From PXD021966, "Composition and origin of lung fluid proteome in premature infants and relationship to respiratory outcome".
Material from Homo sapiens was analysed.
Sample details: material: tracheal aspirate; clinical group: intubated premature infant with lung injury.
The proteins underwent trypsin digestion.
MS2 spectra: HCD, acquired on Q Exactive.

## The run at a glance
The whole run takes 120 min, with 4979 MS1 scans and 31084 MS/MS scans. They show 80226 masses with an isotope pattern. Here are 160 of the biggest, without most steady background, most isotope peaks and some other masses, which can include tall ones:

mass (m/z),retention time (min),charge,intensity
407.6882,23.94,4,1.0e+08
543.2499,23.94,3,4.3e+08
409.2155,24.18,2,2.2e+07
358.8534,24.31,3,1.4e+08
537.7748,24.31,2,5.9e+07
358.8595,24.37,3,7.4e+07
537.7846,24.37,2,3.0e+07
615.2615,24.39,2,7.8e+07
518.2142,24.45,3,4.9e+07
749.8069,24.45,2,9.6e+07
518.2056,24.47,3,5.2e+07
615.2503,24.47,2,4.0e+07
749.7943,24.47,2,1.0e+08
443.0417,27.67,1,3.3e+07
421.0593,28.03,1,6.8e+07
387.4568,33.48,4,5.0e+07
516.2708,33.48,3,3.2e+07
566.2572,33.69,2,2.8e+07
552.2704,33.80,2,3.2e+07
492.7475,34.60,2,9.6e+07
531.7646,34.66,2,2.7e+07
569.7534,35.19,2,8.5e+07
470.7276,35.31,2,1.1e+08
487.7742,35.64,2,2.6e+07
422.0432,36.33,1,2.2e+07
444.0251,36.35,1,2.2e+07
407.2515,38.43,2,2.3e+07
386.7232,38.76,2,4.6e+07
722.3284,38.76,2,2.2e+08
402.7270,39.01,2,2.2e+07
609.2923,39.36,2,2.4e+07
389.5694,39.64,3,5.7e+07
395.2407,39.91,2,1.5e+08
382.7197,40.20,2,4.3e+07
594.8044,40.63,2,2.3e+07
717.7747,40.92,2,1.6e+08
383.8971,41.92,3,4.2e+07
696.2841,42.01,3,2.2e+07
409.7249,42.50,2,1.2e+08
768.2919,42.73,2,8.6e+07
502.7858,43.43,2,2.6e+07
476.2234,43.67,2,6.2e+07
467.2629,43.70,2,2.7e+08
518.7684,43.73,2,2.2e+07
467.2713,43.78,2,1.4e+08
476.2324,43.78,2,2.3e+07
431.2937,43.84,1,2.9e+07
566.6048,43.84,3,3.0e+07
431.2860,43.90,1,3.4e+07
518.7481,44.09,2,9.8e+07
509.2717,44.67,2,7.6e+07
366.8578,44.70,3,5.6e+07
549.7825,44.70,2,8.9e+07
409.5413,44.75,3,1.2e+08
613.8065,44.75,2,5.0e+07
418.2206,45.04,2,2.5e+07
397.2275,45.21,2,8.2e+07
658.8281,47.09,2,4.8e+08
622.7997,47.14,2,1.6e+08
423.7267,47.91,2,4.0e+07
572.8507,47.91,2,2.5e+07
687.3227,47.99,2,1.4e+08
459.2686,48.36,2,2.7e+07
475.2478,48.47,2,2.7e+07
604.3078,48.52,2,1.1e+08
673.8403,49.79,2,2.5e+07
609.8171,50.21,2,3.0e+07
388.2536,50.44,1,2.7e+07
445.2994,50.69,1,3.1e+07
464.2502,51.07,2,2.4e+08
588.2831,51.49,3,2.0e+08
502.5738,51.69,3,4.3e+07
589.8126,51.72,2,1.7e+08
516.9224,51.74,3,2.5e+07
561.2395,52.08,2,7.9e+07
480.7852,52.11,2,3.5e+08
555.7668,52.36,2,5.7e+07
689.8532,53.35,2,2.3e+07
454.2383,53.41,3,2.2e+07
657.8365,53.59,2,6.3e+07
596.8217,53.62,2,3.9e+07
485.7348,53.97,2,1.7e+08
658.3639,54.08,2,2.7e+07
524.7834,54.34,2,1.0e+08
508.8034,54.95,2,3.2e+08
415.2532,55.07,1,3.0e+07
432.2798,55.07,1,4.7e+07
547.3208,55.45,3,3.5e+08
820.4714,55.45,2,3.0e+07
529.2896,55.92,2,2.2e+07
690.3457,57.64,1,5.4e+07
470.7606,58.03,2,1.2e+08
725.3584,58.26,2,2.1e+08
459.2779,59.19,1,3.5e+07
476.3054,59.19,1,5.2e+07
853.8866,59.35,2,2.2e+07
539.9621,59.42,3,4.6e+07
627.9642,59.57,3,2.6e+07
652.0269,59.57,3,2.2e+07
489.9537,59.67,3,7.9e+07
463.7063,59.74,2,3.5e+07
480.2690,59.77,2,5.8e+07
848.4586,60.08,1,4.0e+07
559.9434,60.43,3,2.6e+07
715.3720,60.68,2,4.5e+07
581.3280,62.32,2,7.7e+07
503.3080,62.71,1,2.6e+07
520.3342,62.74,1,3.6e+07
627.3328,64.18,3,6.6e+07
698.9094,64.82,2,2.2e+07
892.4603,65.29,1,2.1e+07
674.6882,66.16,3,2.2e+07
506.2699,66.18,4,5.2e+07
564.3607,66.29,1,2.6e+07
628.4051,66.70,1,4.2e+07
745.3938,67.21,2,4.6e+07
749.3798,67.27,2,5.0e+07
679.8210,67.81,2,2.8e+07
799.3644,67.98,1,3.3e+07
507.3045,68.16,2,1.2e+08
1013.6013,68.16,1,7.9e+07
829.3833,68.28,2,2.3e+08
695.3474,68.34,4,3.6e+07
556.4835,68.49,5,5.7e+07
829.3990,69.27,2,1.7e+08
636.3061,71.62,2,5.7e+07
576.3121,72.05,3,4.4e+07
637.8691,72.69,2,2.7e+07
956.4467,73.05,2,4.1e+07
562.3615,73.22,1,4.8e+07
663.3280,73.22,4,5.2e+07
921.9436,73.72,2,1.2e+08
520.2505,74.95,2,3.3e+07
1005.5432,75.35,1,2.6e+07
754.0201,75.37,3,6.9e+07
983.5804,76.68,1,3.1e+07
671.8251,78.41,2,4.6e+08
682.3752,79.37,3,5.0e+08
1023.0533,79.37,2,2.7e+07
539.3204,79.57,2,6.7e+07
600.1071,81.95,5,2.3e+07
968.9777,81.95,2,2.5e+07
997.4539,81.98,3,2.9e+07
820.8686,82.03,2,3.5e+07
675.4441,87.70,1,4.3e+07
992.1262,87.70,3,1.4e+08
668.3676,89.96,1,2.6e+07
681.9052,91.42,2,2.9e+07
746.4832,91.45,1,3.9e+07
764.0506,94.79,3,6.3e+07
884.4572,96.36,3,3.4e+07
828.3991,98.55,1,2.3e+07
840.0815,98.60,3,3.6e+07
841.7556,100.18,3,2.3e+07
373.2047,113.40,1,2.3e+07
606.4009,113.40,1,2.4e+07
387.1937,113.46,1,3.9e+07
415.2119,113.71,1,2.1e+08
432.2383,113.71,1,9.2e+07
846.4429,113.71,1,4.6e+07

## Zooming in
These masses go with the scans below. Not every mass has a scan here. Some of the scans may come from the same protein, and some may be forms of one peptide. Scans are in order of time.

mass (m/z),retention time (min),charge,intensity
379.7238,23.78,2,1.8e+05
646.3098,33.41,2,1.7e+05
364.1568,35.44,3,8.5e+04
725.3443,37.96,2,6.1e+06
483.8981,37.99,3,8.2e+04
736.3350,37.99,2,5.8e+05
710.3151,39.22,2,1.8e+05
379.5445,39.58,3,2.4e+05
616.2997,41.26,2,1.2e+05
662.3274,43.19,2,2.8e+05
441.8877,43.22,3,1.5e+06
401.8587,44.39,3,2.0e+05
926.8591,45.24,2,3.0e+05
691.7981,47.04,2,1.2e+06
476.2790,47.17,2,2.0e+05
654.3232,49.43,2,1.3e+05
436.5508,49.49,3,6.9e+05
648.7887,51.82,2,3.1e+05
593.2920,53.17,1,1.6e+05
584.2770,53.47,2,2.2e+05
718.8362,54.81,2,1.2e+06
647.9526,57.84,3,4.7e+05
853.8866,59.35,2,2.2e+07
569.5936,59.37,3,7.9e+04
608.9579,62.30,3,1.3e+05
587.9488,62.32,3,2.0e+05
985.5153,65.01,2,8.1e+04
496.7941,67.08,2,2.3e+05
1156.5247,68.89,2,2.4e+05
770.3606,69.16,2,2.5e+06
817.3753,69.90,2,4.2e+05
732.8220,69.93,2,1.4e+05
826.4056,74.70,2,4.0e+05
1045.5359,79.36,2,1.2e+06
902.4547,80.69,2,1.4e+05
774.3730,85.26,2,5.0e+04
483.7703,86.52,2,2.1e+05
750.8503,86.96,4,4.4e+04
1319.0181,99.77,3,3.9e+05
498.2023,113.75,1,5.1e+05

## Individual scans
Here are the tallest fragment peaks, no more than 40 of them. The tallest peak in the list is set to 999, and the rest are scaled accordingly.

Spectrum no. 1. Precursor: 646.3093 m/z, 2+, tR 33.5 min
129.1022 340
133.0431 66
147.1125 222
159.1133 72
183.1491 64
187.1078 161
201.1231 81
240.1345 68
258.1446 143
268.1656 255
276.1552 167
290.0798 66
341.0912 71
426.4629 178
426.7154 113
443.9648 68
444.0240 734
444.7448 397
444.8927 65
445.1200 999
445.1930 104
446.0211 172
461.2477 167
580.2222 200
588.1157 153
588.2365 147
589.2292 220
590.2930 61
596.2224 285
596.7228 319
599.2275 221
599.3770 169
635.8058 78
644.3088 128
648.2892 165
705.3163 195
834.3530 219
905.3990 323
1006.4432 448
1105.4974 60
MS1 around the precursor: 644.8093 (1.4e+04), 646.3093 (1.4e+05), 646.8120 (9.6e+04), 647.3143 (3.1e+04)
Identified fragments: 1006.4432 y_9; 905.3990 y_8; 268.1656 b_3-H2O; 834.3530 y_7; 705.3163 y_6; 461.2477 y_4; 187.1078 b_2; 159.1133 a_2; 590.2930 y_5; 1105.4974 y_10
Possible peptides:
1. VSVTAEDEGTQR 99%
Source protein: Intercellular adhesion molecule 1 (ICAM1, P05362)

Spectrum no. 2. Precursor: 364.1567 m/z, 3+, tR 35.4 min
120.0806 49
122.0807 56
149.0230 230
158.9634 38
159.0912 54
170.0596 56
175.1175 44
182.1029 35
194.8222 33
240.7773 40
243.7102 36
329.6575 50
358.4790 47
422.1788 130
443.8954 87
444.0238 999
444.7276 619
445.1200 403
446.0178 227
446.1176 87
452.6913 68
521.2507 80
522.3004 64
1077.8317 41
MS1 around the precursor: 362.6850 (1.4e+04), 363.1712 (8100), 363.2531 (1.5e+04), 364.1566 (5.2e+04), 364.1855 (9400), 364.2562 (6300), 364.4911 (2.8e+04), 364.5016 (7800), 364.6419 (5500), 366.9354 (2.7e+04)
Identified fragments: 422.1788 y_3; 521.2507 y_4; 452.6913 y_7^2+; 159.0912 immonium W; 329.6575 y_5^2+; 358.4790 precursor-NH3^3+; 175.1175 y_1
Possible peptides:
1. WMDHVSC[Carbamidomethyl]R 90%
Source protein: Scavenger receptor cysteine-rich type 1 protein M130 (CD163, Q86VB7)

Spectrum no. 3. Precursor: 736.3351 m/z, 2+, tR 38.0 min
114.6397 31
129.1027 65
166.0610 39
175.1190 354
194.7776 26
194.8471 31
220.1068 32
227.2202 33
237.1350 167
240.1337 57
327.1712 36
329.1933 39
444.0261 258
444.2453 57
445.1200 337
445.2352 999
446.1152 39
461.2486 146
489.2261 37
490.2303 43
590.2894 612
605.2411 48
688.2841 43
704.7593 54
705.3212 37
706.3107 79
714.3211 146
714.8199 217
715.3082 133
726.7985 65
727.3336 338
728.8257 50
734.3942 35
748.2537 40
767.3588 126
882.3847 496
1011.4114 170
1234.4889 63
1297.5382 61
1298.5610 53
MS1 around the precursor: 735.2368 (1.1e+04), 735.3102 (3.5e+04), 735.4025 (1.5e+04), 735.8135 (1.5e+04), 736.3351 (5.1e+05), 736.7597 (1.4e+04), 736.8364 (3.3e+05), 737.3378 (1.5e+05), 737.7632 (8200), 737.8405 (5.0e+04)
Identified fragments: -
Possible peptides: unassigned

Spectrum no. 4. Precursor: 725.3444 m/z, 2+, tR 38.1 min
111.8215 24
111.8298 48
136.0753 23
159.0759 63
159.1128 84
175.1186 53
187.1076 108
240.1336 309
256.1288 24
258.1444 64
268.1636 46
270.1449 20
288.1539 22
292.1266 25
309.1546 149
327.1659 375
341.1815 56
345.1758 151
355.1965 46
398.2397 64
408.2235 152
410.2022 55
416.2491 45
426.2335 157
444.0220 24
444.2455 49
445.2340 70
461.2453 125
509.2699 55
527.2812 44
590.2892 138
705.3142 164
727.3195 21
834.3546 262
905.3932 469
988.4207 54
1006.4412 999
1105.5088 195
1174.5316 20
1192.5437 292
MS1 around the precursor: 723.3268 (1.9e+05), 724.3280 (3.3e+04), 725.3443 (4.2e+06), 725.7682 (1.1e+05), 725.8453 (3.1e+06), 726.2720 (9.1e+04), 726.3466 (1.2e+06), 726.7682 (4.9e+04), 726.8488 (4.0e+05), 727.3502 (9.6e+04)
Relative to scan 1, the neutral mass is about 158.07 Da heavier. The peaks in common include that scan's y_4, y_5, y_6, y_7, y_8, y_9 and y_10. Shifted by that mass: that scan's b_2 to 345.1758 (b_4 here).
Identified fragments: 1006.4412 y_9; 905.3932 y_8; 327.1659 b_4-H2O; 240.1336 b_3-H2O; 1192.5437 y_11; 834.3546 y_7; 1105.5088 y_10; 705.3142 y_6; 426.2335 b_5-H2O; 345.1758 b_4; 590.2892 y_5; 461.2453 y_4; 187.1076 SV internal; 159.1128 SV-CO internal; 258.1444 b_3; 159.0759 b_2; 175.1186 y_1; 444.2455 b_5; 416.2491 a_5; 527.2812 b_6-H2O; 288.1539 SVT internal; 1174.5316 y_11-H2O; 270.1449 SVT-H2O internal
Possible peptides:
1. ASVSVTAEDEGTQR 99%
Source protein: Intercellular adhesion molecule 1 (ICAM1, P05362)

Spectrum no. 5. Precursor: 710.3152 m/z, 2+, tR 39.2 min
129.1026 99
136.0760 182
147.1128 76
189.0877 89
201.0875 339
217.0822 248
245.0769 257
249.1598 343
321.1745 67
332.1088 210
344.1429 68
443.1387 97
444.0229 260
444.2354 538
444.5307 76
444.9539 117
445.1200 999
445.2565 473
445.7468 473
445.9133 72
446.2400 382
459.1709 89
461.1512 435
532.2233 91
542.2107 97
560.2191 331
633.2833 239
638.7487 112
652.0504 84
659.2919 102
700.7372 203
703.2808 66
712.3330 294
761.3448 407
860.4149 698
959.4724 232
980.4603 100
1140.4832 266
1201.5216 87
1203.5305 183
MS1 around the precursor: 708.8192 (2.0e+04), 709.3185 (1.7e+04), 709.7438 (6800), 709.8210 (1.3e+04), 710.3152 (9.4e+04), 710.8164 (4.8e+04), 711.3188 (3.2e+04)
Identified fragments: 860.4149 y_7; 461.1512 b_4; 761.3448 y_6; 201.0875 y_2-H2O; 560.2191 b_5; 245.0769 DE internal; 217.0822 b_2; 633.2833 y_5; 959.4724 y_8; 332.1088 b_3; 1203.5305 y_10; 659.2919 b_6; 542.2107 b_5-H2O; 443.1387 b_4-H2O; 532.2233 a_5; 459.1709 y_4-H2O; 189.0877 a_2; 1201.5216 b_10; 344.1429 DEV internal
Possible peptides:
1. TDDEVVQREEEA 99%
Source protein: Endoplasmin (HSP90B1, P14625)

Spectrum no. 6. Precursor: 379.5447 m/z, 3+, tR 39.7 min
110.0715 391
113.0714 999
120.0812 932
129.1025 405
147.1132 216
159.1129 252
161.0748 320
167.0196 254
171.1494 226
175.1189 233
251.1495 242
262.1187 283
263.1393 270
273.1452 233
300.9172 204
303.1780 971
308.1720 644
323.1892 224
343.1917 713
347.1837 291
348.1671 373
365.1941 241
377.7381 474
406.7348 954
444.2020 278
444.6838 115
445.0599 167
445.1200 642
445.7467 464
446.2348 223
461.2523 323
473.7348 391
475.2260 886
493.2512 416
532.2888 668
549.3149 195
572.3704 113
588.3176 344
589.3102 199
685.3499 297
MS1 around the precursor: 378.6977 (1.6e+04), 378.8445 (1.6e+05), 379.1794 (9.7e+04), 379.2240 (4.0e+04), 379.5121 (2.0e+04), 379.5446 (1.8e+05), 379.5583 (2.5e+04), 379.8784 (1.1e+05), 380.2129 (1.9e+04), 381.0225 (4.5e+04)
Identified fragments: 303.1780 y_2; 475.2260 y_4; 532.2888 b_5-NH3; 110.0715 immonium H; 348.1671 b_3-NH3; 461.2523 b_4-NH3; 347.1837 b_3-H2O; 365.1941 b_3; 175.1189 y_1; 323.1892 b_6-NH3^2+; 549.3149 b_5
Possible peptides:
1. QVHLALGDQR 99%
Source protein: Intercellular adhesion molecule 1 (ICAM1, P05362)

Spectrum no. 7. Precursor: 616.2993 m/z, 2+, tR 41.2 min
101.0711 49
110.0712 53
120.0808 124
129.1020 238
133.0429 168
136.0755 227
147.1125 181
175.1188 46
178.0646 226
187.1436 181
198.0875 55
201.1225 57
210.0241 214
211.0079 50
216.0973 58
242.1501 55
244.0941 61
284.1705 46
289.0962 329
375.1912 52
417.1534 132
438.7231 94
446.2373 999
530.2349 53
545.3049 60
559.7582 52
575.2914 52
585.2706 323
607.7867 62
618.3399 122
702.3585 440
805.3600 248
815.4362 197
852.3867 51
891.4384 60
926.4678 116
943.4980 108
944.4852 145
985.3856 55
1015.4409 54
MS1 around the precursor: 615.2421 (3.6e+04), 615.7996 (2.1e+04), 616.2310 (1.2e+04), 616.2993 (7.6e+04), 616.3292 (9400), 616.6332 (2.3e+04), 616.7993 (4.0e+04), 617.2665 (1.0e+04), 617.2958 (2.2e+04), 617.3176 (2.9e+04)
Identified fragments: 702.3585 y_7; 289.0962 b_2; 129.1020 y_1-H2O; 815.4362 y_8; 147.1125 y_1; 133.0429 a_1; 417.1534 b_3; 926.4678 y_9-NH3; 943.4980 y_9; 607.7867 precursor-NH3^2+; 530.2349 b_4; 101.0711 immonium Q
Possible peptides:
1. C[Carbamidomethyl]QQLGC[Carbamidomethyl]GPALK 80%
Source protein: Scavenger receptor cysteine-rich type 1 protein M130 (CD163, Q86VB7), if the peptide is right

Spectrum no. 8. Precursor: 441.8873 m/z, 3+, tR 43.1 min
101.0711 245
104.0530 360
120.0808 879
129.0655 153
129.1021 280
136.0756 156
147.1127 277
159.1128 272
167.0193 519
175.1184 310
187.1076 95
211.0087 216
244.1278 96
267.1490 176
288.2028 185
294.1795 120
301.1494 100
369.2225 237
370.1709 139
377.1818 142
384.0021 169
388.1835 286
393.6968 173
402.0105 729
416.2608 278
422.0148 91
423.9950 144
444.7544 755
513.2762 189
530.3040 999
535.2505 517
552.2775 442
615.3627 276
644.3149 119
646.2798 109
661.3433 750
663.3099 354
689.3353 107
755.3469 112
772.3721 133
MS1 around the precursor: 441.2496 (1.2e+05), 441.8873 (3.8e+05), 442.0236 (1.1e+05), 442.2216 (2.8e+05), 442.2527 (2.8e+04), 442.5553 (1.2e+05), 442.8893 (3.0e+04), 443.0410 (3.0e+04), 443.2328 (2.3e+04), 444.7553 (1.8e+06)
Identified fragments: 530.3040 y_4; 120.0808 immonium F; 661.3433 y_5; 535.2505 b_5; 104.0530 immonium M; 663.3099 b_6; 175.1184 y_1; 388.1835 b_4; 416.2608 y_3; 101.0711 immonium Q; 513.2762 y_4-NH3; 288.2028 y_2; 370.1709 b_4-H2O; 772.3721 y_6-NH3; 644.3149 y_5-NH3; 646.2798 b_6-NH3; 244.1278 b_2
Possible peptides:
1. KDSGFQMNQLR 99%
Source protein: Serotransferrin (TF, P02787)

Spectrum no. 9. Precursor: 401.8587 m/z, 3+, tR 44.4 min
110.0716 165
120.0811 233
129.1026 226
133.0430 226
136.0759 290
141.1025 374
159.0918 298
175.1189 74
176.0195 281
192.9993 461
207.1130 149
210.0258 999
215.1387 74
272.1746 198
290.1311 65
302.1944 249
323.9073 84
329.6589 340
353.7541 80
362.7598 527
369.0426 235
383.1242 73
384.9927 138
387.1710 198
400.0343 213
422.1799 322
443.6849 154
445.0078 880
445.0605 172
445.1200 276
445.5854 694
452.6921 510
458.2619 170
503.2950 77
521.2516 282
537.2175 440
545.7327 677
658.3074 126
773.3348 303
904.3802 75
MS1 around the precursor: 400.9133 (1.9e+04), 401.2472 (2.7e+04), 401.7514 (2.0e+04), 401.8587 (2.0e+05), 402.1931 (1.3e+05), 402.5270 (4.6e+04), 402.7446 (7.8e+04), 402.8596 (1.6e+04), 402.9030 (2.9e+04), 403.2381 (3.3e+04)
Against scan 2, the neutral mass is about 113.11 Da heavier. Recurring here: that scan's y_1, y_3, y_4, y_5^2+ and y_7^2+.
Identified fragments: 545.7327 y_8^2+; 452.6921 y_7^2+; 537.2175 y_8-NH3^2+; 329.6589 y_5^2+; 422.1799 y_3; 773.3348 y_6; 159.0918 immonium W; 521.2516 y_4; 133.0430 immonium C(cam); 387.1710 y_6^2+; 272.1746 a_2; 110.0716 immonium H; 443.6849 y_7-H2O^2+; 658.3074 y_5; 904.3802 y_7; 175.1189 y_1
Possible peptides:
1. IWMDHVSC[Carbamidomethyl]R 90%
Source protein: Scavenger receptor cysteine-rich type 1 protein M130 (CD163, Q86VB7)

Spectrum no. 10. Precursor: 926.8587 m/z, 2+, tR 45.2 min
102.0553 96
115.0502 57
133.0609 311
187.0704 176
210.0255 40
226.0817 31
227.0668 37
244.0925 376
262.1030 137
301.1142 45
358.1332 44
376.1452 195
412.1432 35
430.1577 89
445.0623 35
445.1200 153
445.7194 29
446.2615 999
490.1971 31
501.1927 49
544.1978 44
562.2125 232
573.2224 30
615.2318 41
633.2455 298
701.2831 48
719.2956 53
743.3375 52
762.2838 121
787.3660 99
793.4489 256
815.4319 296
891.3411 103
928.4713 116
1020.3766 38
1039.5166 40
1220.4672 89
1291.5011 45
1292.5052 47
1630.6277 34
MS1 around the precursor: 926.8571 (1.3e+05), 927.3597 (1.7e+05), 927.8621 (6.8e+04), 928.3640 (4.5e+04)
Identified fragments: 244.0925 y_2-H2O; 133.0609 y_1; 633.2455 y_7; 562.2125 y_6; 376.1452 y_4; 187.0704 GE internal; 262.1030 y_2; 762.2838 y_8; 891.3411 b_8; 102.0553 immonium E; 430.1577 QGDE internal; 1220.4672 b_11; 115.0502 y_1-H2O; 719.2956 b_6; 701.2831 b_6-H2O; 1292.5052 b_12 iso1; 1291.5011 b_12; 301.1142 y_3-H2O; 544.1978 y_6-H2O; 358.1332 y_4-H2O; 615.2318 y_7-H2O; 1020.3766 b_9; 490.1971 b_4; 573.2224 b_5-H2O
Possible peptides:
1. WTSDTQGDEAEAGEGGEN 99%
Source protein: 14-3-3 protein zeta/delta (YWHAZ, P63104)

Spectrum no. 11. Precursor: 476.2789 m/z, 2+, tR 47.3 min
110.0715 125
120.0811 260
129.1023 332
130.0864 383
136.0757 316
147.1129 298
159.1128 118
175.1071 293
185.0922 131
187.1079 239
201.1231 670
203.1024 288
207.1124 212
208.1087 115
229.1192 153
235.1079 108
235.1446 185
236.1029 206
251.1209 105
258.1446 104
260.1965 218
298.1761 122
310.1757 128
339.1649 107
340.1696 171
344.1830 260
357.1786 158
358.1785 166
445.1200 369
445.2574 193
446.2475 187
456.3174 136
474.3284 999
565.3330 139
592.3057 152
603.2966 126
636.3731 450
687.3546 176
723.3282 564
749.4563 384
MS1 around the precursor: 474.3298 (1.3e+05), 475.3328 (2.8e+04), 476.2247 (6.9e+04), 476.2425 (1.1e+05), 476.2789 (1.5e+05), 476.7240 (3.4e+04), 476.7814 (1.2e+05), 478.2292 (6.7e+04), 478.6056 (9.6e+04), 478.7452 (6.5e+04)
Identified fragments: 636.3731 y_6; 749.4563 y_7; 130.0864 y_1-NH3; 129.1023 y_1-H2O; 136.0757 immonium Y; 147.1129 y_1; 175.1071 a_2; 203.1024 b_2; 565.3330 y_5; 185.0922 b_2-H2O; 310.1757 y_2; 298.1761 b_3-H2O
Possible peptides:
1. TTIAGVVYK 99%
Source protein: Proteasome subunit beta type-7 (PSMB7, Q99436)

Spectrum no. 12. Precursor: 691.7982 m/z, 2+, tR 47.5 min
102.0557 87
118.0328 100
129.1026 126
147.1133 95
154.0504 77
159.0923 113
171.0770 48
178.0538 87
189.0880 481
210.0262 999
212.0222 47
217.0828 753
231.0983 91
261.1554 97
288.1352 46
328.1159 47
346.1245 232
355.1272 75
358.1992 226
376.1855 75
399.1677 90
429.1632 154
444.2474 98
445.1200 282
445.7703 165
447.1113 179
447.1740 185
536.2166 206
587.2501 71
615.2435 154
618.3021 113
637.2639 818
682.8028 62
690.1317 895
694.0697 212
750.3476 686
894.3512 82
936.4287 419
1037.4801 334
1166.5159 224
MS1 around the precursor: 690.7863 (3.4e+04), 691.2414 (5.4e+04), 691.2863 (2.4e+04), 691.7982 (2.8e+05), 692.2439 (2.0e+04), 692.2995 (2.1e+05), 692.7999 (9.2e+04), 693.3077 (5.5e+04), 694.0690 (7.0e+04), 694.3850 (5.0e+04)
Identified fragments: 637.2639 y_5; 217.0828 b_2; 750.3476 y_6; 189.0880 a_2; 936.4287 y_7; 1037.4801 y_8; 346.1245 b_3; 1166.5159 y_9; 536.2166 y_4; 447.1740 b_4; 429.1632 b_4-H2O; 615.2435 b_5-H2O; 129.1026 y_1-H2O; 159.0923 immonium W; 261.1554 y_2; 147.1133 y_1; 231.0983 ET internal; 102.0557 immonium E; 376.1855 y_3; 682.8028 precursor-H2O^2+; 328.1159 b_3-H2O; 288.1352 TW internal
Possible peptides:
1. SEETWITC[Carbamidomethyl]DNK 99%
Source protein: Scavenger receptor cysteine-rich type 1 protein M130 (CD163, Q86VB7)

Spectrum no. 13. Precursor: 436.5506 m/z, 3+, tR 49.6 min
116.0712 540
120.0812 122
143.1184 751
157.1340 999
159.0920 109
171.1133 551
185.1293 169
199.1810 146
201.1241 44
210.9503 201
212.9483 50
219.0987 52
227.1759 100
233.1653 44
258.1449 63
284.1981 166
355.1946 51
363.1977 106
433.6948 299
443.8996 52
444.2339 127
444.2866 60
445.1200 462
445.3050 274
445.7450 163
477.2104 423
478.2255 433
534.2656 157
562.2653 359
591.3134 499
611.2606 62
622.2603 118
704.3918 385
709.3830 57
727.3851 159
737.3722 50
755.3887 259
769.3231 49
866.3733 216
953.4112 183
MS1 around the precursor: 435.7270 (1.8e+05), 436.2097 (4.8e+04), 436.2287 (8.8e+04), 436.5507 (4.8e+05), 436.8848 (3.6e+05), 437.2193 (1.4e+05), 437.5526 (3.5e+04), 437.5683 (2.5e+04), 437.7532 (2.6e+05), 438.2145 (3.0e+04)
Identified fragments: 157.1340 a_2; 477.2104 y_8^2+; 562.2653 y_10^2+; 433.6948 y_7^2+; 866.3733 y_7; 953.4112 y_8; 185.1293 b_2; 284.1981 LGI internal; 120.0812 immonium F; 622.2603 y_5; 258.1449 GIS internal; 219.0987 y_2; 769.3231 y_6
Possible peptides:
1. ALGISPFHEHAE 99%
Source protein: Transthyretin (TTR, P02766)

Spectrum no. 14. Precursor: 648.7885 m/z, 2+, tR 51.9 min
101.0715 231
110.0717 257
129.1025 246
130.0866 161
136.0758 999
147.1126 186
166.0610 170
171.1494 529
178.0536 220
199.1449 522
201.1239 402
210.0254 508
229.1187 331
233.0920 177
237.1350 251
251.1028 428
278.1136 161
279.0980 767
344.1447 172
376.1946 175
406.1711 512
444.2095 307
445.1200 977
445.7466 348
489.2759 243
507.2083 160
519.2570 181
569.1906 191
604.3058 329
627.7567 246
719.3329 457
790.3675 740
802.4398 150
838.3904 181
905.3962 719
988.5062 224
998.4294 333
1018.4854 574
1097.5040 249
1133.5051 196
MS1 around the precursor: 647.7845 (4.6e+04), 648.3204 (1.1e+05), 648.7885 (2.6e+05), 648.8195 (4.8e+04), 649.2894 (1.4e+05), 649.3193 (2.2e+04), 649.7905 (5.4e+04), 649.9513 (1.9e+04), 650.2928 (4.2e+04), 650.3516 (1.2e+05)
Identified fragments: 136.0758 immonium Y; 279.0980 b_2; 790.3675 y_7; 905.3962 y_8; 1018.4854 y_9; 719.3329 y_6; 251.1028 a_2; 201.1239 DL-CO internal; 229.1187 DL internal; 604.3058 y_5; 489.2759 y_4; 1133.5051 y_10; 376.1946 y_3; 344.1447 DLD internal; 507.2083 b_4
Possible peptides:
1. YDLDADDINSR 99%
Source protein: Aquaporin-1 (AQP1, P29972)

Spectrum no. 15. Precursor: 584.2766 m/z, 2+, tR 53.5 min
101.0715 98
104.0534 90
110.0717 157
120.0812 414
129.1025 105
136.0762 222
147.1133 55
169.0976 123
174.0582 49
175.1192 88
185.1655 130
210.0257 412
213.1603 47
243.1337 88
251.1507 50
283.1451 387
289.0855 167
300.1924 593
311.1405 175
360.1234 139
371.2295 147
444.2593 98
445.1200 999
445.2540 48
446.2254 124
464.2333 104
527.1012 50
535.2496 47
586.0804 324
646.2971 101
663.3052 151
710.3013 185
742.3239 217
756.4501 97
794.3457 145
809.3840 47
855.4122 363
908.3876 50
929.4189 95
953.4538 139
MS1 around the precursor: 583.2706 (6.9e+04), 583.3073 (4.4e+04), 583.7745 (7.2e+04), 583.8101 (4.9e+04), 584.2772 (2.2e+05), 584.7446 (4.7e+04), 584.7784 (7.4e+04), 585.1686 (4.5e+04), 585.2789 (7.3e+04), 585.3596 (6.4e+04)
Identified fragments: 120.0812 immonium F; 663.3052 b_6; 794.3457 b_7; 101.0715 immonium Q; 104.0534 immonium M; 243.1337 y_2-NH3; 908.3876 b_8; 535.2496 b_5
Possible peptides:
1. KDSGFQMNQL 80%
Source protein: Serotransferrin (TF, P02787), if the peptide is right

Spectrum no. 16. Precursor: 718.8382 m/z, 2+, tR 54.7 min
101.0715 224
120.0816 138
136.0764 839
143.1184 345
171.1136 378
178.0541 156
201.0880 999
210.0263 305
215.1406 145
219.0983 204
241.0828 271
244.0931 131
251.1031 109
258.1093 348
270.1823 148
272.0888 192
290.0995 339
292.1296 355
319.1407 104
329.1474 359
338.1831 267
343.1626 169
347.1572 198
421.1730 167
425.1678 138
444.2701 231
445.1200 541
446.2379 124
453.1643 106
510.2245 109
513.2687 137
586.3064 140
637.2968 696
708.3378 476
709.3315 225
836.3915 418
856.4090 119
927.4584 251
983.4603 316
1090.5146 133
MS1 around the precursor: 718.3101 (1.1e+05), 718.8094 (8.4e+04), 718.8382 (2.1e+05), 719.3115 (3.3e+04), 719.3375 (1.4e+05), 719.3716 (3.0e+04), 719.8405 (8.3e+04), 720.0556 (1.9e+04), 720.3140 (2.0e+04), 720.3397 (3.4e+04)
Identified fragments: 201.0880 y_2-H2O; 136.0764 immonium Y; 171.1136 b_2; 329.1474 y_3-H2O; 143.1184 a_2; 927.4584 b_9; 101.0715 immonium Q; 219.0983 y_2; 347.1572 y_3; 343.1626 VDQ internal; 421.1730 YQE internal; 270.1823 b_3; 513.2687 b_5; 1090.5146 b_10; 510.2245 y_4
Possible peptides:
1. GIVDQSQQAYQEA 99%
Source protein: 14-3-3 protein zeta/delta (YWHAZ, P63104)

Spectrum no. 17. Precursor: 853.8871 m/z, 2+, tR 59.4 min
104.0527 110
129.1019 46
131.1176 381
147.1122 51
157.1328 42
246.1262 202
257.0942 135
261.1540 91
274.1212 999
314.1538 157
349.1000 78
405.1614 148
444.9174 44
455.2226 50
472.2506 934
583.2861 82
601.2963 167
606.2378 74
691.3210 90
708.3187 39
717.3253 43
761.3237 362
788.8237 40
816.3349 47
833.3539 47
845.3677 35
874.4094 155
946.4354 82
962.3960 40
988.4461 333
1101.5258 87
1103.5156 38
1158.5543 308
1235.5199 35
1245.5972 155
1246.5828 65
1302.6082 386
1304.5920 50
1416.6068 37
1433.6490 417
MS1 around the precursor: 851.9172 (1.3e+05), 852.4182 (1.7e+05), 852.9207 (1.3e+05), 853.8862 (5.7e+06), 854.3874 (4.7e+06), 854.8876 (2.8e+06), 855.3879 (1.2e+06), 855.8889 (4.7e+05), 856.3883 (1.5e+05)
Identified fragments: 274.1212 b_2; 472.2506 y_4; 1433.6490 y_13; 1302.6082 y_12; 761.3237 y_6; 988.4461 y_8; 1158.5543 y_10; 246.1262 a_2; 601.2963 y_5; 1245.5972 y_11; 874.4094 y_7; 405.1614 b_3; 104.0527 immonium M; 261.1540 y_2; 1101.5258 y_9; 946.4354 b_9; 583.2861 y_5-H2O; 349.1000 C[Carbamidomethyl]MG internal; 606.2378 b_6; 147.1122 y_1; 455.2226 y_4-NH3; 816.3349 b_8-NH3; 833.3539 b_8; 129.1019 y_1-H2O; 717.3253 y_13^2+; 788.8237 y_14-NH3^2+; 708.3187 y_13-H2O^2+; 1416.6068 y_13-NH3; 1235.5199 b_11; 845.3677 precursor-NH3^2+
Possible peptides:
1. LC[Carbamidomethyl]MGSGLNLC[Carbamidomethyl]EPNNK 99%
Source protein: Serotransferrin (TF, P02787)

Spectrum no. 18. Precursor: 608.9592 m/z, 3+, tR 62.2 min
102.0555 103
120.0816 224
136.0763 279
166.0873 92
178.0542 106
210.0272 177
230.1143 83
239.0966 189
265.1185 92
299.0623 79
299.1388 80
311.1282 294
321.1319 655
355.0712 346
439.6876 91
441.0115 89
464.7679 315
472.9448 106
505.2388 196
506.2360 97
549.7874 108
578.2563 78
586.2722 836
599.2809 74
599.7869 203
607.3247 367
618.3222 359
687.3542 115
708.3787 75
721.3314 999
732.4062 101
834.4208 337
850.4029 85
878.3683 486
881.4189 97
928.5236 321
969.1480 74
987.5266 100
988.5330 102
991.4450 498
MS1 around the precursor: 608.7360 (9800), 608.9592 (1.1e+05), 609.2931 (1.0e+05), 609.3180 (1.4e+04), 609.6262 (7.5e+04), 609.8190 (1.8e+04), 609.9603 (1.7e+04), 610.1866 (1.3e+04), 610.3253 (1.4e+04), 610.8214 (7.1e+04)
Identified fragments: 721.3314 y_6; 991.4450 b_8; 878.3683 b_7; 618.3222 y_5; 834.4208 y_7; 136.0763 immonium Y; 505.2388 y_4; 102.0555 immonium E; 439.6876 b_7^2+
Possible peptides:
1. ADRDQYELLCLDNTR 90%
Source protein: Serotransferrin (TF, P02787)

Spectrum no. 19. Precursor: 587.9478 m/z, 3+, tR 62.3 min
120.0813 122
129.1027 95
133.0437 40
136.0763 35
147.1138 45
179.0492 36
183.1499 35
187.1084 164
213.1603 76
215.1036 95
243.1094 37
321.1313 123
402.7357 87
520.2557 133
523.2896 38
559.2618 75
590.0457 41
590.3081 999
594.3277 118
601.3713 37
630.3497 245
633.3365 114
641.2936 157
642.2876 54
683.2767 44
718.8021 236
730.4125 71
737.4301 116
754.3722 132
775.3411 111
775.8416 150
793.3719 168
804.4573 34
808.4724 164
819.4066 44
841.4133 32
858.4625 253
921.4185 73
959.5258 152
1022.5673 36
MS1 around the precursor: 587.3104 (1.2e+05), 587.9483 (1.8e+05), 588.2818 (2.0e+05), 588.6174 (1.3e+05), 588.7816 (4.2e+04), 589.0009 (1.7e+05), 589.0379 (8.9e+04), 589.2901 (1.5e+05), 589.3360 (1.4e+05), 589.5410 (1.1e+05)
Identified fragments: 793.3719 y_6; 641.2936 b_5; 520.2557 y_4; 754.3722 b_6; 120.0813 immonium F; 633.3365 y_5; 129.1027 y_1-H2O; 921.4185 y_7; 147.1138 y_1; 133.0437 immonium C(cam); 136.0763 immonium Y; 841.4133 b_7
Possible peptides:
1. KFSYDLSQC[Carbamidomethyl]INQMK 99%
Source protein: Golgi membrane protein 1 (GOLM1, Q8NBJ4)

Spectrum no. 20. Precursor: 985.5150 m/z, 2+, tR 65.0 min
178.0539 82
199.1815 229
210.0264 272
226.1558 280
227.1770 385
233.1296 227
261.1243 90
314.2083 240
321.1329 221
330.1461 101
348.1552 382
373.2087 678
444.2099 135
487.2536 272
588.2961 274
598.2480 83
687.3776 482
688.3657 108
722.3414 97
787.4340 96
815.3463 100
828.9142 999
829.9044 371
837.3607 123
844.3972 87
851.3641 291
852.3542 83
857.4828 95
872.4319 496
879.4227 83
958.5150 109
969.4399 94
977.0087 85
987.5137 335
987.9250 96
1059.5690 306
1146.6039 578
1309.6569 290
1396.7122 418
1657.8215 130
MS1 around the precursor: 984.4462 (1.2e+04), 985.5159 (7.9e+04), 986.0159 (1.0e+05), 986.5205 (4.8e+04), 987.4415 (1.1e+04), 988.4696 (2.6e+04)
Identified fragments: 828.9142 y_15^2+; 373.2087 y_3; 1146.6039 y_11; 872.4319 y_16^2+; 687.3776 y_6; 1396.7122 y_13; 227.1770 b_2; 348.1552 SPY internal; 1059.5690 y_10; 1309.6569 y_12; 226.1558 PK internal; 588.2961 y_5; 487.2536 y_4; 314.2083 b_3; 199.1815 a_2; 233.1296 PY-CO internal; 958.5150 y_9; 330.1461 SPY-H2O internal; 857.4828 y_8; 261.1243 PY internal; 977.0087 precursor-NH3^2+
Possible peptides:
1. LLSPYSYSTTAVVTNPKE 99%
Source protein: Transthyretin (TTR, P02766)

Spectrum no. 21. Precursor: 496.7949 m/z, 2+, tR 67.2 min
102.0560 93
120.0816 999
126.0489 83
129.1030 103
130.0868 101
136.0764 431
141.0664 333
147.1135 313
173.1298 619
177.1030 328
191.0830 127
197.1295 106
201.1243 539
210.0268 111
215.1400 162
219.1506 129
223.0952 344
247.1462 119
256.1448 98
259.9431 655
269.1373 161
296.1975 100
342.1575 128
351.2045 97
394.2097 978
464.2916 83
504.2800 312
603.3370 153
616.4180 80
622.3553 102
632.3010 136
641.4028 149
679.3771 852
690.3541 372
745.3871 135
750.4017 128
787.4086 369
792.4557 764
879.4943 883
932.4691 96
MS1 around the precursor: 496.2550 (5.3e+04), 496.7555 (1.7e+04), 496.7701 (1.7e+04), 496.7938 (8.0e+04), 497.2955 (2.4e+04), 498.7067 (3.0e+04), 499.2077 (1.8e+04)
Identified fragments: 120.0816 immonium F; 879.4943 y_9; 679.3771 y_7; 792.4557 y_8; 173.1298 a_2; 201.1243 b_2; 147.1135 y_1; 129.1030 y_1-H2O; 622.3553 y_6; 130.0868 y_1-NH3; 296.1975 b_3-H2O; 351.2045 y_3; 464.2916 y_4
Possible peptides:
1. ISIGSALGFK 99%
Source protein: Aquaporin-1 (AQP1, P29972)

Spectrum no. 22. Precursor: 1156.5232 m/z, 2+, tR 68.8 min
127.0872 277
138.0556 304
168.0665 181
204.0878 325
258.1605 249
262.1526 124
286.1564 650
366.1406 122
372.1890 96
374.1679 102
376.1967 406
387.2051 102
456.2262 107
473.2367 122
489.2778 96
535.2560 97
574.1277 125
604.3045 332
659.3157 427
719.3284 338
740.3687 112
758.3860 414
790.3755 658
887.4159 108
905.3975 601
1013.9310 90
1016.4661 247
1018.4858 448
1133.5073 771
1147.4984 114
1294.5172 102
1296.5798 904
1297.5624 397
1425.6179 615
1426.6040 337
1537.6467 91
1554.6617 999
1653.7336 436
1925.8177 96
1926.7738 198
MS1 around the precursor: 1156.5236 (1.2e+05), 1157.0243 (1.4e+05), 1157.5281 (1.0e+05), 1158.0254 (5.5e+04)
Compared with scan 14, the neutral mass is about 1015.47 Da heavier. Recurring here: scan 14's y_3, y_4, y_5, y_6, y_7, y_8, y_9 and y_10.
Identified fragments: 1554.6617 y_13; 1296.5798 y_11; 1133.5073 y_10; 790.3755 y_7; 286.1564 b_2; 1425.6179 y_12; 905.3975 y_8; 1018.4858 y_9; 1653.7336 y_14; 659.3157 b_6; 758.3860 b_7; 376.1967 y_3; 719.3284 y_6; 604.3045 y_5; 258.1605 a_2; 1016.4661 b_9; 262.1526 y_2; 1147.4984 precursor-H2O^2+; 740.3687 b_7-H2O; 887.4159 b_8; 456.2262 b_4-H2O; 374.1679 TSGQ internal; 387.2051 b_3; 489.2778 y_4; 372.1890 SGQV internal; 1925.8177 y_17; 1537.6467 y_13-NH3; 1013.9310 y_18^2+
Possible peptides:
1. VWTSGQVEEYDLDADDINSR 99%
Source protein: Aquaporin-1 (AQP1, P29972)

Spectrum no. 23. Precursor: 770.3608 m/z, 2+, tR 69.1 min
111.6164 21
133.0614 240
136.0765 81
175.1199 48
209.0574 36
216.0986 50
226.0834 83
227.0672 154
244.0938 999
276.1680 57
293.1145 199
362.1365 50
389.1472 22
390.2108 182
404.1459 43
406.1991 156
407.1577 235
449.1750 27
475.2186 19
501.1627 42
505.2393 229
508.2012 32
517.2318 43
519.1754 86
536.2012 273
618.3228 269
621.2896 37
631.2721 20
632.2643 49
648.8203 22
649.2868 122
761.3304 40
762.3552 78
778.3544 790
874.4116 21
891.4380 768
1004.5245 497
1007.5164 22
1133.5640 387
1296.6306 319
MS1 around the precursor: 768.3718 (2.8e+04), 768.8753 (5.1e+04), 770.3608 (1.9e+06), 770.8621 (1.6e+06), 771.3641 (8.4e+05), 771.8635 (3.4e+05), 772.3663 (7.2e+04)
Identified fragments: 244.0938 b_2; 778.3544 y_6; 891.4380 y_7; 1004.5245 y_8; 1133.5640 y_9; 1296.6306 y_10; 536.2012 b_4; 618.3228 y_5; 407.1577 b_3; 505.2393 y_4; 293.1145 YE internal; 390.2108 y_3; 406.1991 YEL internal; 227.0672 b_2-NH3; 649.2868 b_5; 519.1754 b_4-NH3; 226.0834 b_2-H2O; 136.0765 immonium Y; 276.1680 y_2; 216.0986 a_2; 632.2643 b_5-NH3; 175.1199 y_1; 761.3304 y_6-NH3; 621.2896 a_5; 648.8203 y_10^2+; 389.1472 b_3-H2O; 874.4116 y_7-NH3; 631.2721 b_5-H2O
Possible peptides:
1. DQYELLC[Carbamidomethyl]LDNTR 99%
Source protein: Serotransferrin (TF, P02787)

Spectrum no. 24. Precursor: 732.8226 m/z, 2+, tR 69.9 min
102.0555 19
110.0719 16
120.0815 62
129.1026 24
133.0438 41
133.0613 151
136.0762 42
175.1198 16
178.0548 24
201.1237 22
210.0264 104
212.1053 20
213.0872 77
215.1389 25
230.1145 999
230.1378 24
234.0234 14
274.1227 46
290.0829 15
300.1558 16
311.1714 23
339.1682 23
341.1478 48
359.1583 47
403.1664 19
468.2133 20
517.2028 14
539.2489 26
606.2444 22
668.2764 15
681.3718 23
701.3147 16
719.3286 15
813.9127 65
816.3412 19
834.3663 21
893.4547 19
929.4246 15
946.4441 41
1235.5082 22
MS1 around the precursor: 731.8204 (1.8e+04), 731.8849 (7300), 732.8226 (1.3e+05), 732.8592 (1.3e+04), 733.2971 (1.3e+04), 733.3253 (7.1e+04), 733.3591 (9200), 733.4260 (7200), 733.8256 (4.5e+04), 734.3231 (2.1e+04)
Relative to scan 17, the neutral mass is about 242.13 Da lighter. The peaks in common include scan 17's b_2, b_6, b_9 and b_11. Shifted by that mass: scan 17's y_4 to 230.1145 (y_2 here), y_5 to 359.1583 (y_3 here).
Identified fragments: 230.1145 y_2; 133.0613 y_1; 213.0872 y_2-NH3; 341.1478 y_3-H2O; 359.1583 y_3; 274.1227 b_2; 133.0438 immonium C(cam); 946.4441 b_9; 1235.5082 b_11; 606.2444 b_6; 212.1053 y_2-H2O; 102.0555 immonium E; 403.1664 LC[Carbamidomethyl]E internal; 816.3412 b_8-NH3; 701.3147 b_7-H2O; 719.3286 b_7; 290.0829 C[Carbamidomethyl]E internal; 929.4246 b_9-NH3
Possible peptides:
1. LC[Carbamidomethyl]MGSGLNLC[Carbamidomethyl]EPN 99%
Source protein: Serotransferrin (TF, P02787)

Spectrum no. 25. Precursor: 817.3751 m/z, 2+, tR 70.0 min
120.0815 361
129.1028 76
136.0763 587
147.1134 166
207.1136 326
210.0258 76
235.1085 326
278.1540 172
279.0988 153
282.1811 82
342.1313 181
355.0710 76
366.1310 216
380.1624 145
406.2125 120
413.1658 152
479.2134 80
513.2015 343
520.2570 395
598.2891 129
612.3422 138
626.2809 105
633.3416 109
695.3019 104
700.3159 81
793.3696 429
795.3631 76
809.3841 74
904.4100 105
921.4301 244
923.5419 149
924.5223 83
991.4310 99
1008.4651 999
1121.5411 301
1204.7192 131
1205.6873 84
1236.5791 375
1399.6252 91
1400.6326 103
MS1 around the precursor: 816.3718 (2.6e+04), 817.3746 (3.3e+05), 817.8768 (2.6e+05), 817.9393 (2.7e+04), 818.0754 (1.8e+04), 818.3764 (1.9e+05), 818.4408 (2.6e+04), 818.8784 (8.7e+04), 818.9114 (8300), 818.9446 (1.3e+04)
Compared with scan 19, this peptide measures about 128.09 Da lighter. Shared peaks include scan 19's y_1, y_4, y_5, y_6 and y_7. Moved by the same mass: scan 19's b_5 to 513.2015 (b_4 here), b_6 to 626.2809 (b_5 here).
Identified fragments: 1008.4651 y_8; 136.0763 immonium Y; 793.3696 y_6; 520.2570 y_4; 1236.5791 y_10; 120.0815 immonium F; 513.2015 b_4; 235.1085 b_2; 207.1136 a_2; 1121.5411 y_9; 921.4301 y_7; 366.1310 SYD internal; 278.1540 y_2; 147.1134 y_1; 279.0988 YD internal; 380.1624 b_3-H2O; 598.2891 a_5; 406.2125 y_3; 633.3416 y_5; 626.2809 b_5; 904.4100 y_7-NH3; 695.3019 b_6-H2O; 1400.6326 y_11 iso1; 991.4310 y_8-NH3; 1399.6252 y_11; 700.3159 y_11^2+; 479.2134 SYDL internal; 129.1028 y_1-H2O
Possible peptides:
1. FSYDLSQC[Carbamidomethyl]INQMK 99%
Source protein: Golgi membrane protein 1 (GOLM1, Q8NBJ4)

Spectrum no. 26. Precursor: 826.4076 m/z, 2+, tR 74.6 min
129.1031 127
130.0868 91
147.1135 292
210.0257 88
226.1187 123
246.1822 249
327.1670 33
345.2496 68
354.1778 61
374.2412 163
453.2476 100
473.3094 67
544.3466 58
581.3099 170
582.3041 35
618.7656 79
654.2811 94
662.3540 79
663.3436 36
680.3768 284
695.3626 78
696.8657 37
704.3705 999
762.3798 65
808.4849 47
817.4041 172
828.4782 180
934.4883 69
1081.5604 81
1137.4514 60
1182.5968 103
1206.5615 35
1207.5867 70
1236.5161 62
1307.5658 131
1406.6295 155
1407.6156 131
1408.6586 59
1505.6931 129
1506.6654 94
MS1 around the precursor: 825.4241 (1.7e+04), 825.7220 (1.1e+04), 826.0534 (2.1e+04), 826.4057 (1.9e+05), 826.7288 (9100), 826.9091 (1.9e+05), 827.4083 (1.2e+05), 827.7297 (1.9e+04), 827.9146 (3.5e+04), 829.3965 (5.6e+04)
Identified fragments: -
Possible peptides: none found

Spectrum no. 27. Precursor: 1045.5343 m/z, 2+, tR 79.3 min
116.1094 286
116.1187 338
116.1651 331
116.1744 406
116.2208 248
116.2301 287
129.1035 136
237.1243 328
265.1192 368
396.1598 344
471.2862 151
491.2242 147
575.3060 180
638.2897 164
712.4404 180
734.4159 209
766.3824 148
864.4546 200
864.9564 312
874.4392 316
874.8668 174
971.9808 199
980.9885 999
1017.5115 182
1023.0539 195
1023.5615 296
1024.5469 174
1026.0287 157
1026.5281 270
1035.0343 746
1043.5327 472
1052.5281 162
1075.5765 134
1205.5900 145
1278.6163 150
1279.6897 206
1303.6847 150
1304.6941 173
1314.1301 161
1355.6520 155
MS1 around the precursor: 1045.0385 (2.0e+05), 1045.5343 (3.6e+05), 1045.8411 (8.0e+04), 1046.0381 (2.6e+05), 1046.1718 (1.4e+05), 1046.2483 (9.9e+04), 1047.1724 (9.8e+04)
Identified fragments: 265.1192 b_2; 237.1243 a_2; 971.9808 b_16^2+; 638.2897 y_5; 491.2242 b_4-H2O; 129.1035 y_1-H2O; 1075.5765 y_9
Possible peptides:
1. YTIMVDKYIPNISMC[Carbamidomethyl]LK selected as M+1 45%
2. ERMWM[Oxidation]LLLRLGC[Carbamidomethyl]PNQR selected as M+1 5%
Different peptides fit this precursor.
Source protein: Condensin-2 complex subunit D3 (NCAPD3, P42695), if the peptide is right

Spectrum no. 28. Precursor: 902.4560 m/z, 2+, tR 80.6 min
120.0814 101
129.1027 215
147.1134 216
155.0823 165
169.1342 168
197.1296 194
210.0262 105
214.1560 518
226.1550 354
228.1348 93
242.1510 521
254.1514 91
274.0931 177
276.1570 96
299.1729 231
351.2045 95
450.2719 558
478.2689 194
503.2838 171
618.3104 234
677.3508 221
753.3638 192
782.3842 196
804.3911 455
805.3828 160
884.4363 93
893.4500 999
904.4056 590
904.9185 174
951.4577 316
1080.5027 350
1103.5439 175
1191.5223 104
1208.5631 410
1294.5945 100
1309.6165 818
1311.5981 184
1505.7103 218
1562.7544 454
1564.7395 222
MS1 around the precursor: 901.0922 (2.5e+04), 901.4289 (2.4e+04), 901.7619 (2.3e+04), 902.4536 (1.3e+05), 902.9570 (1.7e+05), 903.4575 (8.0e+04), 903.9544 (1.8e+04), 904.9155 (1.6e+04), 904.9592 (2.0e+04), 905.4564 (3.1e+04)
Identified fragments: 893.4500 precursor-H2O^2+; 1309.6165 y_10; 242.1510 b_2; 214.1560 a_2; 804.3911 y_6; 1562.7544 y_13; 1208.5631 y_9; 1080.5027 y_8; 951.4577 y_7; 618.3104 y_5; 299.1729 b_3; 147.1134 y_1; 129.1027 y_1-H2O; 197.1296 PV internal; 478.2689 b_5-NH3; 753.3638 y_12^2+; 503.2838 y_4; 169.1342 PV-CO internal; 155.0823 GP internal; 120.0814 immonium F; 276.1570 y_2; 228.1348 NL internal; 254.1514 GPV internal
Possible peptides:
1. QLGPVTQEFWDNLEK 99%
Source protein: Apolipoprotein A-I (APOA1, P02647)

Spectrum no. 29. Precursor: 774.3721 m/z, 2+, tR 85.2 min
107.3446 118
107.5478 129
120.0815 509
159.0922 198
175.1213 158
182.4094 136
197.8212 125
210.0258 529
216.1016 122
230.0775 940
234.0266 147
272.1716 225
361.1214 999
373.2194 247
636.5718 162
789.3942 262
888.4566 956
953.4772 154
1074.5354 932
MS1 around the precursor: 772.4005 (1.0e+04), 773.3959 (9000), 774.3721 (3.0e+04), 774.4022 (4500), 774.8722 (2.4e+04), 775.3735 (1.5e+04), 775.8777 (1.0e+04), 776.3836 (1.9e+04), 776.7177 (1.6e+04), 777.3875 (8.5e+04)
Identified fragments: 361.1214 b_3; 888.4566 y_7; 230.0775 b_2; 1074.5354 y_8; 789.3942 y_6; 373.2194 y_3; 272.1716 y_2; 159.0922 immonium W; 175.1213 y_1
Possible peptides:
1. DNMLWVEWTTPR 99%
Source protein: Interleukin-6 receptor subunit beta (IL6ST, P40189)

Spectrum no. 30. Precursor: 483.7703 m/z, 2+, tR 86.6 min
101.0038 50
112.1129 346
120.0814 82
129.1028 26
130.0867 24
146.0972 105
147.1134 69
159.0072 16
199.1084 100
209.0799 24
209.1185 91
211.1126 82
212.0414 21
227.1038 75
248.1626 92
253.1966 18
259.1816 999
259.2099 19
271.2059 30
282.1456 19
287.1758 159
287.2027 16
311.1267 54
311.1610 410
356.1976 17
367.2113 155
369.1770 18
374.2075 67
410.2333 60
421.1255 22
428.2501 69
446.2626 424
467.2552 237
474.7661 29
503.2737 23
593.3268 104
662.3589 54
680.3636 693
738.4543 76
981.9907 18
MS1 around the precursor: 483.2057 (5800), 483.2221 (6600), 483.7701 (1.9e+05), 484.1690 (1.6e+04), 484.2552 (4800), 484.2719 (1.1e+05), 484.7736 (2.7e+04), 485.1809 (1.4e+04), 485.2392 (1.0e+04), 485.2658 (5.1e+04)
Identified fragments: 259.1816 a_3; 680.3636 y_6; 446.2626 y_4; 287.1758 b_3; 593.3268 y_5; 120.0814 immonium F; 147.1134 y_1; 428.2501 y_4-H2O; 374.2075 b_4; 662.3589 y_6-H2O; 474.7661 precursor-H2O^2+; 129.1028 y_1-H2O; 130.0867 y_1-NH3; 356.1976 b_4-H2O
Possible peptides:
1. KASSFLGEK 80%
Source protein: Complement C4-B (C4B, P0C0L5), if the peptide is right

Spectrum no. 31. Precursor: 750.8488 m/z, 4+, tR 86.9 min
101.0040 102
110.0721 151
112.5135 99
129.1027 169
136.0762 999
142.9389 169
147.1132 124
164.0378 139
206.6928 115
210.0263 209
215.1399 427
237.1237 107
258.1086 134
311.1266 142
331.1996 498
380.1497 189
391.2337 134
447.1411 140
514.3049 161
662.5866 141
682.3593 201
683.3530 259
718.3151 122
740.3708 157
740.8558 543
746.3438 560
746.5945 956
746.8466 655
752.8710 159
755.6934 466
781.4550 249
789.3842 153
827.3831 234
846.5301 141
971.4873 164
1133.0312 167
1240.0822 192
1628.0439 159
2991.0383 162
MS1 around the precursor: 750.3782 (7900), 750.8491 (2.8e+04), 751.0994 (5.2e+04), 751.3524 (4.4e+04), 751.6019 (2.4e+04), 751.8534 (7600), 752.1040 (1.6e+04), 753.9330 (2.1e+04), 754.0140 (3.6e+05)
Identified fragments: 136.0762 immonium Y; 746.5945 precursor-NH3^4+; 746.8466 precursor-NH3^4+ iso1; 746.3438 precursor-H2O^4+; 331.1996 y_3; 755.6934 y_19^3+; 215.1399 LT internal; 781.4550 y_7; 1240.0822 y_21^2+; 129.1027 y_1-H2O; 1133.0312 y_19^2+; 971.4873 y_17^2+; 514.3049 y_9^2+; 110.0721 immonium H; 258.1086 b_2; 391.2337 y_7^2+; 147.1132 y_1; 718.3151 b_6-H2O
Possible peptides:
1. QETYDVYC[Carbamidomethyl]YVDHLDGDVFHLTVPSK 90%
Source protein: Versican core protein (VCAN, P13611)

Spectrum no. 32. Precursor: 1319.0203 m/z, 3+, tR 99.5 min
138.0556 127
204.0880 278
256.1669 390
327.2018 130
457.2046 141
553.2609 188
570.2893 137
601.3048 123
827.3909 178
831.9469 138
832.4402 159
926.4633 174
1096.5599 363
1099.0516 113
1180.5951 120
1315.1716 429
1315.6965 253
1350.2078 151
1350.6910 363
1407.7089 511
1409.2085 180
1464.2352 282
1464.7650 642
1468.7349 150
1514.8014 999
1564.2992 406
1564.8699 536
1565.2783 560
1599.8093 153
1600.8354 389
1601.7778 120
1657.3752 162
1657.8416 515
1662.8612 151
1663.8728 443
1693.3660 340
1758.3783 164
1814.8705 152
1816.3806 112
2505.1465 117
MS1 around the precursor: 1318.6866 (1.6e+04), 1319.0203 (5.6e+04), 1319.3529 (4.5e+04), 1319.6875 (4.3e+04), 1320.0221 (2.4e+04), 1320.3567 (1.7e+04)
Identified fragments: 1464.7650 y_27^2+; 1657.8416 y_31^2+; 1663.8728 y_15; 1315.1716 y_24^2+; 256.1669 b_3; 1096.5599 y_10; 1350.6910 y_25^2+; 1693.3660 y_32^2+; 553.2609 b_6-NH3; 827.3909 b_9; 926.4633 b_10; 832.4402 y_15^2+; 1814.8705 y_34^2+; 570.2893 b_6; 327.2018 b_4; 601.3048 y_5; 1180.5951 y_21^2+; 1099.0516 y_20^2+
Possible peptides:
1. AIAANEADAVTLDAGLVYDAYLAPNN[Deamidated]LKPVVAEFYGSK 45%
2. AIAANEADAVTLDAGLVYDAYLAPN[Deamidated]NLKPVVAEFYGSK 40%
Too few site-determining ions to place the modification firmly.
Source protein: Serotransferrin (TF, P02787)

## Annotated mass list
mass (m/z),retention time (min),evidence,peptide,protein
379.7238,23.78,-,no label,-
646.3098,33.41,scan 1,VSVTAEDEGTQR,ICAM1
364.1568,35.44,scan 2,WMDHVSC[Carbamidomethyl]R,CD163
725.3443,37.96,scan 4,ASVSVTAEDEGTQR,ICAM1
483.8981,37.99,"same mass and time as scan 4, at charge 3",ASVSVTAEDEGTQR,ICAM1
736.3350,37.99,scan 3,no label,-
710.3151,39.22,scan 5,TDDEVVQREEEA,HSP90B1
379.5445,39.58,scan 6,QVHLALGDQR,ICAM1
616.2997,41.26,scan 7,C[Carbamidomethyl]QQLGC[Carbamidomethyl]GPALK (uncertain),"CD163, if the peptide is right"
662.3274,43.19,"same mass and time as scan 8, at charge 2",KDSGFQMNQLR,TF
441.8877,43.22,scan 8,KDSGFQMNQLR,TF
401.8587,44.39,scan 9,IWMDHVSC[Carbamidomethyl]R,CD163
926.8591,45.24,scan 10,WTSDTQGDEAEAGEGGEN,YWHAZ
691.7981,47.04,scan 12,SEETWITC[Carbamidomethyl]DNK,CD163
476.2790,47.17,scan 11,TTIAGVVYK,PSMB7
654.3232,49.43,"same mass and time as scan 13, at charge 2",ALGISPFHEHAE,TTR
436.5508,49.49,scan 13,ALGISPFHEHAE,TTR
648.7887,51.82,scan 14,YDLDADDINSR,AQP1
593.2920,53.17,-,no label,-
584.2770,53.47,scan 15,KDSGFQMNQL (uncertain),"TF, if the peptide is right"
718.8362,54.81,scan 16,GIVDQSQQAYQEA,YWHAZ
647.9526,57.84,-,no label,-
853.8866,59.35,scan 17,LC[Carbamidomethyl]MGSGLNLC[Carbamidomethyl]EPNNK,TF
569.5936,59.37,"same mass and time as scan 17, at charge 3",LC[Carbamidomethyl]MGSGLNLC[Carbamidomethyl]EPNNK,TF
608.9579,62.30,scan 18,ADRDQYELLCLDNTR,TF
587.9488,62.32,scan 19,KFSYDLSQC[Carbamidomethyl]INQMK,GOLM1
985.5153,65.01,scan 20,LLSPYSYSTTAVVTNPKE,TTR
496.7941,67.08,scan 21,ISIGSALGFK,AQP1
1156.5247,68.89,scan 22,VWTSGQVEEYDLDADDINSR,AQP1
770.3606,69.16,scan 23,DQYELLC[Carbamidomethyl]LDNTR,TF
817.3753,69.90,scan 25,FSYDLSQC[Carbamidomethyl]INQMK,GOLM1
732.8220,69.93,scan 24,LC[Carbamidomethyl]MGSGLNLC[Carbamidomethyl]EPN,TF
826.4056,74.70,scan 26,no label,-
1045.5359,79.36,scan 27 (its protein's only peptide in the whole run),YTIMVDKYIPNISMC[Carbamidomethyl]LK selected as M+1 (only a guess),"NCAPD3, if the peptide is right (rests on one peptide)"
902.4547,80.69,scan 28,QLGPVTQEFWDNLEK,APOA1
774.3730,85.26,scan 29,DNMLWVEWTTPR,IL6ST
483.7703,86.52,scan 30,KASSFLGEK (uncertain),"C4B, if the peptide is right"
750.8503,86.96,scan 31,QETYDVYC[Carbamidomethyl]YVDHLDGDVFHLTVPSK,VCAN
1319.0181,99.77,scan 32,AIAANEADAVTLDAGLVYDAYLAPNN[Deamidated]LKPVVAEFYGSK (site uncertain),TF
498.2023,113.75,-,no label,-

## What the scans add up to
- Scans 1, 4 and 6: 3 peptides of Intercellular adhesion molecule 1 (ICAM1, P05362). These scans cover residues 249-258 and 274-287 of its 532 residues.
- Scans 2, 9 and 12: 3 peptides of Scavenger receptor cysteine-rich type 1 protein M130 (CD163, Q86VB7). These scans cover residues 113-121 and 918-928 of its 1156 residues. Scan 7 may belong here too.
- Scans 8, 17, 18, 23, 24 and 32: 6 peptides of Serotransferrin (TF, P02787). These scans cover residues 70-107, 122-132, 237-251 and 516-530 of its 698 residues. Scan 15 may belong here too.
- Scans 10 and 16: 2 peptides of 14-3-3 protein zeta/delta (YWHAZ, P63104). These scans cover residues 140-152 and 228-245 of its 245 residues.
- Scans 13 and 20: 2 peptides of Transthyretin (TTR, P02766). These scans cover residues 101-112 and 130-147 of its 147 residues.
- Scans 14, 21 and 22: 3 peptides of Aquaporin-1 (AQP1, P29972). These scans cover residues 27-36 and 244-263 of its 269 residues.
- Scans 19 and 25: 2 peptides of Golgi membrane protein 1 (GOLM1, Q8NBJ4). These scans cover residues 151-164 of its 401 residues.